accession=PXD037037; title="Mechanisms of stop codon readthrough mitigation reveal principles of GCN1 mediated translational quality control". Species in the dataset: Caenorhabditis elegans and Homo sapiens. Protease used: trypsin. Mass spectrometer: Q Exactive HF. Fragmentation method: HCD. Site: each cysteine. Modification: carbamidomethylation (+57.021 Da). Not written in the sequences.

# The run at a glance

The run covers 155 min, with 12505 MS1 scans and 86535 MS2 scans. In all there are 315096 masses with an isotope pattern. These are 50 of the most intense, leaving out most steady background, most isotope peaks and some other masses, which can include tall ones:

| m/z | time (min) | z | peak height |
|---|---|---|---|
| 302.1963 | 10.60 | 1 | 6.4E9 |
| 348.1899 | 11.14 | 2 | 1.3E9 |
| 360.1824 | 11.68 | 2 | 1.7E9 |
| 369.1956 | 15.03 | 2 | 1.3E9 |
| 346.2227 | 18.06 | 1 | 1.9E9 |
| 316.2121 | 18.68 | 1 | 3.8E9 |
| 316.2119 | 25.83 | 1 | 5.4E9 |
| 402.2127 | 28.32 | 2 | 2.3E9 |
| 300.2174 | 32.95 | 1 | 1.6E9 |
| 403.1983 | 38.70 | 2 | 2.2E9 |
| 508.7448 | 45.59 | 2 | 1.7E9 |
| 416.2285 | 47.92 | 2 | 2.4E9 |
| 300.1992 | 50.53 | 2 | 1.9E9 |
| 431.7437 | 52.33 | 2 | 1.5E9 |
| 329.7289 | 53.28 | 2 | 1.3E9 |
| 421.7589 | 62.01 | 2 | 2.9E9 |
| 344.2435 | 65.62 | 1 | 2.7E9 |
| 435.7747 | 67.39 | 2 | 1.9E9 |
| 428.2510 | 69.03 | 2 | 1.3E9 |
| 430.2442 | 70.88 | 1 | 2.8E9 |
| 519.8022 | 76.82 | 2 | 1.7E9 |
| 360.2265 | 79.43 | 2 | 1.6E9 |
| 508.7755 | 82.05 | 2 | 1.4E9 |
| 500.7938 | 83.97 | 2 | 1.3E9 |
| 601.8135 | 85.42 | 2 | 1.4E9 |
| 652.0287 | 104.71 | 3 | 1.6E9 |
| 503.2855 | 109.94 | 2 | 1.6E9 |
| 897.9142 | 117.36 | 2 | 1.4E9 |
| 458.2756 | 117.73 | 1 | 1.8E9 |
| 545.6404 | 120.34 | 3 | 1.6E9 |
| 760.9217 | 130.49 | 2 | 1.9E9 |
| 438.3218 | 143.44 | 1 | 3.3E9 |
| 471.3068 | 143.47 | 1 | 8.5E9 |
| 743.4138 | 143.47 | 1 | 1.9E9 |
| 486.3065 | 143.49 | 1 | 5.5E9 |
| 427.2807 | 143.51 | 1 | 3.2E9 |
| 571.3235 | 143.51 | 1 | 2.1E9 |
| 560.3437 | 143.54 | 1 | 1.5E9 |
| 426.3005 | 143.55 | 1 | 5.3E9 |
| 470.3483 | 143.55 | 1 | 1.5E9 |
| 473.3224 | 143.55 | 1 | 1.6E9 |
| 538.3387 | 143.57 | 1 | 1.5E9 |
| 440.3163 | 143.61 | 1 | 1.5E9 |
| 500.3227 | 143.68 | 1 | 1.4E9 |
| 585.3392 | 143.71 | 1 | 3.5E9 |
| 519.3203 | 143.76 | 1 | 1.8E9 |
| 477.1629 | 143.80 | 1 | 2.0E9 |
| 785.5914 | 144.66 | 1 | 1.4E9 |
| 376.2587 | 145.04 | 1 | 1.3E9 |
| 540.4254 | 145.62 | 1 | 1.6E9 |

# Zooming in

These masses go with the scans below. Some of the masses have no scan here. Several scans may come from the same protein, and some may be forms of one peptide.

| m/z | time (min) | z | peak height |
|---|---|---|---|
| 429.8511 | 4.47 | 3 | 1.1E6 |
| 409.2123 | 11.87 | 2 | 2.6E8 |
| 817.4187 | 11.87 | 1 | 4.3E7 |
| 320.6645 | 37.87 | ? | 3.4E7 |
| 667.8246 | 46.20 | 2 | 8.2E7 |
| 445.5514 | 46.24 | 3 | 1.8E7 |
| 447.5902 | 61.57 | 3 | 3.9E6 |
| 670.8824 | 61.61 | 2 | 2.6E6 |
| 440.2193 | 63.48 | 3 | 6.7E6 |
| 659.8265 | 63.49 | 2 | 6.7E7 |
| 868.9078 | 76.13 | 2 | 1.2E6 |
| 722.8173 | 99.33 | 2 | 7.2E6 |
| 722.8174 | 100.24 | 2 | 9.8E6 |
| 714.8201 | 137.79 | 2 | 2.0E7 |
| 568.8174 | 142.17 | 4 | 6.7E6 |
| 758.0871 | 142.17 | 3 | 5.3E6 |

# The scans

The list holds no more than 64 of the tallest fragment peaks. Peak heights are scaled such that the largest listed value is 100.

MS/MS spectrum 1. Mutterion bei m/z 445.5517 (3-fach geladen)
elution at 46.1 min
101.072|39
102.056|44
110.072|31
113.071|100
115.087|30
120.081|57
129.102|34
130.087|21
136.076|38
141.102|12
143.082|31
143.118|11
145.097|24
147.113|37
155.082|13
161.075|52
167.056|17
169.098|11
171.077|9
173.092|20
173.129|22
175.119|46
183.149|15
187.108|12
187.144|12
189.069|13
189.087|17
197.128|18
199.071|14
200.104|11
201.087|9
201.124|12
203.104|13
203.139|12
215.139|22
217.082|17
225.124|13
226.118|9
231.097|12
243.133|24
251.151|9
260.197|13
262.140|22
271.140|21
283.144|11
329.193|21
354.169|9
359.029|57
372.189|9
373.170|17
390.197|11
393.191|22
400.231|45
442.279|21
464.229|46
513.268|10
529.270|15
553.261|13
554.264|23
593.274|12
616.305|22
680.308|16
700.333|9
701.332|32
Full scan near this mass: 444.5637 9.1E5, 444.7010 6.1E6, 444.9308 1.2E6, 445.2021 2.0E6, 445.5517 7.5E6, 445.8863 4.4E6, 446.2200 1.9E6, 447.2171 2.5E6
Interpreted peaks: 175.119 (y1), 393.191 (y3), 464.229 (y4), 593.274 (y5), 680.308 (y6), 143.082 (b2), 271.140 (b3), 513.268 (b5), 329.193 (y3-CH4SO), 400.231 (y4-CH4SO), 529.270 (y5-CH4SO), 616.305 (y6-CH4SO), 115.087 (a2), 101.072 (imm Q), 102.056 (imm E)
Proposed peptide: AAQLEAASEAAM[+15.9949]R [99%]
Source protein: Endoplasmic reticulum transmembrane protein (4D656, G5EBI0)

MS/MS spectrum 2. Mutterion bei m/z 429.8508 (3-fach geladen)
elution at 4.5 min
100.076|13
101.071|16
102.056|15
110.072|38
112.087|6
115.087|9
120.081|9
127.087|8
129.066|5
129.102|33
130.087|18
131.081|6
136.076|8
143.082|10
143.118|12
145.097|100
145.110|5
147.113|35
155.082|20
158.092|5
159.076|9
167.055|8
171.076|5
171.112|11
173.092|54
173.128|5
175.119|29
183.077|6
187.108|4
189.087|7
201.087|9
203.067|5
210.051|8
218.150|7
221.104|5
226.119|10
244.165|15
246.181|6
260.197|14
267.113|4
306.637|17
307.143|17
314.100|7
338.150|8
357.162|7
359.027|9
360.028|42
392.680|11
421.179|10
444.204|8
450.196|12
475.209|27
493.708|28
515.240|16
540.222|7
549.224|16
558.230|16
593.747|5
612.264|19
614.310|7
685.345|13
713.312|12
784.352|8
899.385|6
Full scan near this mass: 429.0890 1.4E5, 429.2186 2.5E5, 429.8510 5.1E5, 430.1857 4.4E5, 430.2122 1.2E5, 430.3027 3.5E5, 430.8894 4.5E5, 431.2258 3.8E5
Interpreted peaks: 175.119 (y1), 338.150 (y2), 475.209 (y3), 612.264 (y4), 306.637 (y4++), 713.312 (y5), 357.162 (y5++), 784.352 (y6), 392.680 (y6++), 899.385 (y7), 450.196 (y7++), 493.708 (y8++), 558.230 (y9++), 593.747 (y10++), 173.092 (b2), 158.092 (y1-NH3), 549.224 (y9-H2O++), 155.082 (b2-H2O), 145.097 (a2), 183.077 (internal-AE-H2O), 201.087 (internal-AE), 203.067 (internal-SD), 102.056 (imm E), 110.072 (imm H), 112.087 (imm R-NH3)
Proposed peptide: TAESDATHHM[+31.9898]R [90%]
Source protein: Endoplasmic reticulum transmembrane protein (4D656, G5EBI0)

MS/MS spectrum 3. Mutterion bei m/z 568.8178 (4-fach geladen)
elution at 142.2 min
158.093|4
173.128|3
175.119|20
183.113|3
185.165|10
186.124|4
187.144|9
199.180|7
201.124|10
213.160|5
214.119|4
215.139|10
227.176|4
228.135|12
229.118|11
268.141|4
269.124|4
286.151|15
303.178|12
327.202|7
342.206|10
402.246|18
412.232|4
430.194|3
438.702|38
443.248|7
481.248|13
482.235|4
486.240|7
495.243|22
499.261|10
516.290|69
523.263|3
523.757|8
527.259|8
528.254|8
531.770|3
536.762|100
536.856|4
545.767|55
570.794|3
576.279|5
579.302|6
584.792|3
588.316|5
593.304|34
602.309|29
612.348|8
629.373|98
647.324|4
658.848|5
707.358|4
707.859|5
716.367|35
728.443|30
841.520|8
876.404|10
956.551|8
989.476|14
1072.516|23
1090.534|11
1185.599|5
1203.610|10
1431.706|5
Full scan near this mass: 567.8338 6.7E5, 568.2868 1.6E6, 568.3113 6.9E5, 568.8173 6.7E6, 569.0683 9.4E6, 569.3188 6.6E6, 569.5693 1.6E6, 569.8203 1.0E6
Interpreted peaks: 175.119 (y1), 303.178 (y2), 402.246 (y3), 516.290 (y4), 629.373 (y5), 728.443 (y6), 841.520 (y7), 956.551 (y8), 647.324 (b6), 876.404 (b8), 438.702 (b8++), 989.476 (b9), 495.243 (b9++), 1090.534 (b10), 545.767 (b10++), 1203.610 (b11), 602.309 (b11++), 658.848 (b12++), 1431.706 (b13), 716.367 (b13++), 158.093 (y1-NH3), 286.151 (y2-NH3), 499.261 (y4-NH3), 612.348 (y5-NH3), 430.194 (b8-NH3++), 486.240 (b9-H2O++), 1072.516 (b10-H2O), 536.762 (b10-H2O++), 1185.599 (b11-H2O), 593.304 (b11-H2O++), 707.358 (b13-H2O++), 707.859 (b13-NH3++), 173.128 (internal-SL-CO), 183.113 (internal-SL-H2O), 185.165 (internal-LV-CO), 186.124 (internal-NV-CO), 187.144 (internal-LT-CO), 199.180 (internal-LI-CO), 201.124 (internal-SL), 213.160 (internal-LV), 214.119 (internal-NV), 215.139 (internal-LT), 227.176 (internal-LI), 228.135 (internal-LN), 229.118 (internal-DL), 327.202 (internal-VLN), 443.248 (internal-DLTL)
Proposed peptide: TSLHHANDLTLIDLVLNVQR [99%]
Source protein: Protein tfg-1 (tfg-1, Q9U1W1)

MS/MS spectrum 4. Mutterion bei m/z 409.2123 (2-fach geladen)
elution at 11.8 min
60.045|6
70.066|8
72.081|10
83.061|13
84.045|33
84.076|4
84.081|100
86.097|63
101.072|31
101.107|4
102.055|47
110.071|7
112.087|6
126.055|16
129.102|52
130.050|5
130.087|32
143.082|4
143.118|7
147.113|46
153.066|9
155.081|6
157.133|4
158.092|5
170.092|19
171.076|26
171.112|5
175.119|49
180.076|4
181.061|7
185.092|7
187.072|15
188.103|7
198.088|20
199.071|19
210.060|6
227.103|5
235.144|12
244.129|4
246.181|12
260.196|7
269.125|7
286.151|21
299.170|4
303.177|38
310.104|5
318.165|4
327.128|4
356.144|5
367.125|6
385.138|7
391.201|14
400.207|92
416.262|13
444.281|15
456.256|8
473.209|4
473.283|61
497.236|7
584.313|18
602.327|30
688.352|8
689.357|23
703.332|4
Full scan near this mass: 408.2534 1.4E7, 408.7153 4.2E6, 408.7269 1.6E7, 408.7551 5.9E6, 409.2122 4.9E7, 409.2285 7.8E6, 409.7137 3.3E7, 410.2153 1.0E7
Interpreted peaks: 175.119 (y1), 303.177 (y2), 416.262 (y3), 473.283 (y4), 602.327 (y5), 689.357 (y6), 158.092 (y1-NH3), 286.151 (y2-NH3), 456.256 (y4-NH3), 584.313 (y5-H2O), 198.088 (b2-H2O), 199.071 (b2-NH3), 327.128 (b3-H2O), 385.138 (b4-NH3), 497.236 (b5-H2O), 101.072 (a1), 188.103 (a2), 400.207 (p-H2O++), 143.118 (internal-GL-CO), 171.112 (internal-GL), 187.072 (internal-EG), 299.170 (internal-GLQ), 60.045 (imm S), 84.045 (imm E-H2O), 86.097 (imm L/I), 102.055 (imm E), 112.087 (imm R-NH3)
Proposed peptide: QSEGLQR [99%]
Source protein: Endoplasmic reticulum transmembrane protein (4D656, G5EBI0)

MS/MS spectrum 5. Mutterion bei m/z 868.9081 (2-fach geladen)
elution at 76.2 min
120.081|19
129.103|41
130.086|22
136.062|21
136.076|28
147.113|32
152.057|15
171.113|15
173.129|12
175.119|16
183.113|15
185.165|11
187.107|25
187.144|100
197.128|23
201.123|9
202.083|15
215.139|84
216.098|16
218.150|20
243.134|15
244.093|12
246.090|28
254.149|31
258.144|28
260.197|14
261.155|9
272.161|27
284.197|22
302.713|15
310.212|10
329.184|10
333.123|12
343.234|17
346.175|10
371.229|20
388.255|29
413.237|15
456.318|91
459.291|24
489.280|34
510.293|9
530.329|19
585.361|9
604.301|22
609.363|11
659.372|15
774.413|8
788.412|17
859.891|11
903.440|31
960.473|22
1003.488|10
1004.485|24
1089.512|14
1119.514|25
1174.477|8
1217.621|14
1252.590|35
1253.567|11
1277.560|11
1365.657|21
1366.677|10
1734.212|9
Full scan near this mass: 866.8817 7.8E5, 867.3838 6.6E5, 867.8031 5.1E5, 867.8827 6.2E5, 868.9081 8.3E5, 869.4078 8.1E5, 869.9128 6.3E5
Interpreted peaks: 147.113 (y1), 218.150 (y2), 388.255 (y4), 459.291 (y5), 530.329 (y6), 659.372 (y7), 788.412 (y8), 903.440 (y9), 1004.485 (y10), 1119.514 (y11), 215.139 (b2), 346.175 (b3), 129.103 (y1-H2O), 130.086 (y1-NH3), 201.123 (y2-NH3), 371.229 (y4-NH3), 197.128 (b2-H2O), 187.144 (a2), 859.891 (p-H2O++), 333.123 (internal-MNS)
Proposed peptide: TLMNSADTN[+0.9840]EEAAGLAK [99%]
Source protein: Endoplasmic reticulum transmembrane protein (4D656, G5EBI0)

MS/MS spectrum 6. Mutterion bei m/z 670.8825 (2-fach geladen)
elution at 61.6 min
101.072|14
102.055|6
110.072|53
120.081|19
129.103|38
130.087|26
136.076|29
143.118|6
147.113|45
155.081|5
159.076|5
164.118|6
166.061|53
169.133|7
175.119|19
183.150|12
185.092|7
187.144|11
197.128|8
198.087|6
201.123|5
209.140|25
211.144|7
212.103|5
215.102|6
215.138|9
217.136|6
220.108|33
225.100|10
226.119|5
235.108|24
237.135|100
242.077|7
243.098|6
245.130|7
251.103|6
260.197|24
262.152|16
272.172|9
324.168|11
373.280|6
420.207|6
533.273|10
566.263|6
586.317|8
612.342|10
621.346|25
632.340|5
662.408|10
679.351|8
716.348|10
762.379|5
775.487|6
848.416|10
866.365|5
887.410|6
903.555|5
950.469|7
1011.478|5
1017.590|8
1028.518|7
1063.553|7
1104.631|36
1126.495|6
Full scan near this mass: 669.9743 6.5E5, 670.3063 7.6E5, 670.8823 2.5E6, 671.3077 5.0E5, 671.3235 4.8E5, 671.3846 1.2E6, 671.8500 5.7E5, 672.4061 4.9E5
Interpreted peaks: 147.113 (y1), 260.197 (y2), 373.280 (y3), 662.408 (y6), 775.487 (y7), 903.555 (y9), 1017.590 (y10), 1104.631 (y11), 621.346 (y12++), 237.135 (b2), 324.168 (b3), 566.263 (b6), 679.351 (b7), 129.103 (y1-H2O), 130.087 (y1-NH3), 612.342 (y12-H2O++), 420.207 (b4-H2O), 762.379 (b8-H2O), 950.469 (b10-H2O), 1063.553 (b11-H2O), 209.140 (a2), 187.144 (internal-IT-CO), 197.128 (internal-IT-H2O), 215.138 (internal-IT), 225.100 (internal-HS), 110.072 (imm H)
Proposed peptide: VHSNGAITSTILK [99%]
Source protein: Protein tfg-1 (tfg-1, Q9U1W1)

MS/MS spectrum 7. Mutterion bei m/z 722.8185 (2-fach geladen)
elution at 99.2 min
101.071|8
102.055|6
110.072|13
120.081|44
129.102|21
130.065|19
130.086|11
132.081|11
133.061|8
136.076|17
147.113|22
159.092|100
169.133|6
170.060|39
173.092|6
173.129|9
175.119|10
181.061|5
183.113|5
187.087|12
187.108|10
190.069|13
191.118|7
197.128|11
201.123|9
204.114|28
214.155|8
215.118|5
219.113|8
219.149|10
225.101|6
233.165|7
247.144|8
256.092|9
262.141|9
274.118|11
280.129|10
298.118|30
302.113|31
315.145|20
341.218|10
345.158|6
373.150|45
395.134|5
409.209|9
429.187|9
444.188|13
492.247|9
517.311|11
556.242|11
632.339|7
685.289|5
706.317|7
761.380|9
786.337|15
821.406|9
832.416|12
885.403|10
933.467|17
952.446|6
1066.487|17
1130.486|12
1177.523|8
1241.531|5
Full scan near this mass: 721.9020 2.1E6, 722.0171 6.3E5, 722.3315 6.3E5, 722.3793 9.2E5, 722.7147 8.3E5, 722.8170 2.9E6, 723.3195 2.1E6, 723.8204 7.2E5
Interpreted peaks: 147.113 (y1), 262.141 (y2), 409.209 (y3), 556.242 (y4), 685.289 (y5), 786.337 (y6), 885.403 (y7), 1130.486 (y9), 315.145 (b2), 429.187 (b3), 129.102 (y1-H2O), 130.086 (y1-NH3), 492.247 (y4-CH4SO), 821.406 (y7-CH4SO), 952.446 (y8-CH4SO), 1066.487 (y9-CH4SO), 1241.531 (y10-NH3), 298.118 (b2-NH3), 345.158 (internal-NMV), 101.071 (imm Q), 102.055 (imm E), 120.081 (imm F), 159.092 (imm W)
Proposed peptide: WQNMVTEM[+15.9949]FDK [99%]
Source protein: Transmembrane protein (msa-1, P91844)

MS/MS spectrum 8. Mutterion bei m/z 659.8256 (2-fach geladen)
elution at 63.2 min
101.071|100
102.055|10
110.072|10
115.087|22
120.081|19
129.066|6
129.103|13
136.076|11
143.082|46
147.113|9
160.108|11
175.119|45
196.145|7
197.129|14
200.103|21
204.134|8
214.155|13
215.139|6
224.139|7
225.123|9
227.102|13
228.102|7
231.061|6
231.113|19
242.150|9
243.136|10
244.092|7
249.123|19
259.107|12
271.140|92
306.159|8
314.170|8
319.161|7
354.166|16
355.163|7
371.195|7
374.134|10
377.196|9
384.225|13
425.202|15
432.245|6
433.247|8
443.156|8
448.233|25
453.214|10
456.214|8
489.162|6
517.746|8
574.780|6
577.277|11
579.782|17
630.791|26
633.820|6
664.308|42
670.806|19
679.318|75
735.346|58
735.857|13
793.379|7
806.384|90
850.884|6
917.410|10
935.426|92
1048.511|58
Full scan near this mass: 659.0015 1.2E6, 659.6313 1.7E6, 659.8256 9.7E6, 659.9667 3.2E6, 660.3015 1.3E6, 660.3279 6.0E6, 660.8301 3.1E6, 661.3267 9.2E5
Against scan 1, the neutral mass is about 16.00 Da lighter. Shared peaks include that scan's b2, b3 and y1. Shifted by that mass: that scan's y3 to 377.196, y4 to 448.233, y5 to 577.277, y6 to 664.308.
Interpreted peaks: 175.119 (y1), 306.159 (y2), 377.196 (y3), 448.233 (y4), 577.277 (y5), 664.308 (y6), 735.346 (y7), 806.384 (y8), 935.426 (y9), 1048.511 (y10), 143.082 (b2), 271.140 (b3), 384.225 (b4), 917.410 (y9-H2O), 579.782 (y11-H2O++), 115.087 (a2), 200.103 (internal-AQ), 214.155 (internal-QL-CO), 215.139 (internal-LE-CO), 225.123 (internal-LE-H2O), 242.150 (internal-QL), 243.136 (internal-LE), 314.170 (internal-LEA), 371.195 (internal-QLE), 101.071 (imm Q), 102.055 (imm E)
Proposed peptide: AAQLEAASEAAMR [99%]
Source protein: Endoplasmic reticulum transmembrane protein (4D656, G5EBI0)

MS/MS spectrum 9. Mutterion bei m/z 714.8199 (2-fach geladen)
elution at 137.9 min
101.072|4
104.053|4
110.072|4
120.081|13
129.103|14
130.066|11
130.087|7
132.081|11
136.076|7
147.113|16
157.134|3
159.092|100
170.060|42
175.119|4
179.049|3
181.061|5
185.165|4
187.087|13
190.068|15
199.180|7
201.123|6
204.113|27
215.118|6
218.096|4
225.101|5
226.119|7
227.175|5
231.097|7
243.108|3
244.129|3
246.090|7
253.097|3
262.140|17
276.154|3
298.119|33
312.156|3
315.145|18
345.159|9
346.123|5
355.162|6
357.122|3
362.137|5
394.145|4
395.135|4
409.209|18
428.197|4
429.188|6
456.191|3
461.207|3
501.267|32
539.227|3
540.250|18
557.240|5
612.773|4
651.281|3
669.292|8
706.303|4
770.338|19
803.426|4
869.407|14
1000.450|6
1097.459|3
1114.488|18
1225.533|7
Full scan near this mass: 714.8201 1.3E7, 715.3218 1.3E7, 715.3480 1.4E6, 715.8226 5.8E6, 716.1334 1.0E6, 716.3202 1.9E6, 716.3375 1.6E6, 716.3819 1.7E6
Against scan 7, the neutral mass is about 16.00 Da lighter. Recurring here: that scan's b2, b3, y1, y2 and y3. Moved by the same mass: that scan's y4 to 540.250, y5 to 669.292, y6 to 770.338, y7 to 869.407, y9 to 1114.488.
Interpreted peaks: 147.113 (y1), 262.140 (y2), 409.209 (y3), 540.250 (y4), 669.292 (y5), 770.338 (y6), 869.407 (y7), 1000.450 (y8), 1114.488 (y9), 315.145 (b2), 429.188 (b3), 129.103 (y1-H2O), 130.087 (y1-NH3), 244.129 (y2-H2O), 651.281 (y5-H2O), 1097.459 (y9-NH3), 1225.533 (y10-NH3), 612.773 (y10-H2O++), 298.119 (b2-NH3), 706.303 (p-NH3++), 201.123 (internal-VT), 218.096 (internal-NM-CO), 231.097 (internal-TE), 243.108 (internal-QN), 246.090 (internal-NM), 345.159 (internal-NMV), 362.137 (internal-TEM), 394.145 (internal-MFD), 461.207 (internal-MVTE), 101.072 (imm Q), 104.053 (imm M), 120.081 (imm F), 159.092 (imm W)
Proposed peptide: WQNMVTEMFDK [99%]
Source protein: Transmembrane protein (msa-1, P91844)

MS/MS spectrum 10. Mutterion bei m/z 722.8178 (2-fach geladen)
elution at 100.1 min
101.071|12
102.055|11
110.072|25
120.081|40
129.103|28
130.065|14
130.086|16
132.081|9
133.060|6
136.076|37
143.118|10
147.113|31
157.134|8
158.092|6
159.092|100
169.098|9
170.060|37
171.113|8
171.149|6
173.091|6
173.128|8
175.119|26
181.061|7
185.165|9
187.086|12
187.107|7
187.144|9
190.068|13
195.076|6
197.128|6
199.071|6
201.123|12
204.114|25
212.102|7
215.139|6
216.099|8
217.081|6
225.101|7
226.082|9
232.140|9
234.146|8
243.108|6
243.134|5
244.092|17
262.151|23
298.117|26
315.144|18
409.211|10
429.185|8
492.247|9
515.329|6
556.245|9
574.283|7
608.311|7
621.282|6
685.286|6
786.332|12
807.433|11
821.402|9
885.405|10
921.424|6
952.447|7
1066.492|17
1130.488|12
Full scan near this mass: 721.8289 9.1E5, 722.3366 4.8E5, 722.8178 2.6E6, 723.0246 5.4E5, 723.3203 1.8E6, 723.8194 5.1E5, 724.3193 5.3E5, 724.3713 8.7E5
Same precursor as scan 7. Recurring here: scan 7's b3, y1, y3, y4, y5, y6, y7 and y9.
Interpreted peaks: 147.113 (y1), 409.211 (y3), 556.245 (y4), 685.286 (y5), 786.332 (y6), 885.405 (y7), 1130.488 (y9), 315.144 (b2), 429.185 (b3), 129.103 (y1-H2O), 130.086 (y1-NH3), 492.247 (y4-CH4SO), 821.402 (y7-CH4SO), 952.447 (y8-CH4SO), 1066.492 (y9-CH4SO), 298.117 (b2-NH3), 101.071 (imm Q), 102.055 (imm E), 120.081 (imm F), 159.092 (imm W)
Proposed peptide: WQNMVTEM[+15.9949]FDK [99%]
Source protein: Transmembrane protein (msa-1, P91844)

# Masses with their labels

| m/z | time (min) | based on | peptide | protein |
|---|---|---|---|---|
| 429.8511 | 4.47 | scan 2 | TAESDATHHM[+31.9898]R | 4D656 |
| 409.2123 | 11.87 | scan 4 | QSEGLQR | 4D656 |
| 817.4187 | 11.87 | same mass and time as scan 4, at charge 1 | QSEGLQR | 4D656 |
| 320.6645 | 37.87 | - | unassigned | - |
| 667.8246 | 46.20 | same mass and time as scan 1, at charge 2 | AAQLEAASEAAM[+15.9949]R | 4D656 |
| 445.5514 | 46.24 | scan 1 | AAQLEAASEAAM[+15.9949]R | 4D656 |
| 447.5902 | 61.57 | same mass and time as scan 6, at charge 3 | VHSNGAITSTILK | tfg-1 |
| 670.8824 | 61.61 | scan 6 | VHSNGAITSTILK | tfg-1 |
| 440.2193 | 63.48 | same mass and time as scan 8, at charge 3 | AAQLEAASEAAMR | 4D656 |
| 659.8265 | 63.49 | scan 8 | AAQLEAASEAAMR | 4D656 |
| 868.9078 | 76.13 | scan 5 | TLMNSADTN[+0.9840]EEAAGLAK | 4D656 |
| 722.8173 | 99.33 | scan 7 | WQNMVTEM[+15.9949]FDK | msa-1 |
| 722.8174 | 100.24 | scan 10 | WQNMVTEM[+15.9949]FDK | msa-1 |
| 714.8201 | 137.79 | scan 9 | WQNMVTEMFDK | msa-1 |
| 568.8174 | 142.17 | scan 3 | TSLHHANDLTLIDLVLNVQR | tfg-1 |
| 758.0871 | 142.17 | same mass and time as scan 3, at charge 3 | TSLHHANDLTLIDLVLNVQR | tfg-1 |

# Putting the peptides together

- Scans 1, 2, 4, 5 and 8: 4 peptides of Endoplasmic reticulum transmembrane protein (4D656, G5EBI0). These scans cover residues 83-93, 124-136, 147-163 and 185-191 of its 213 residues.
- Scans 3 and 6: 2 peptides of Protein tfg-1 (tfg-1, Q9U1W1). These scans cover residues 2-14 and 24-43 of its 486 residues.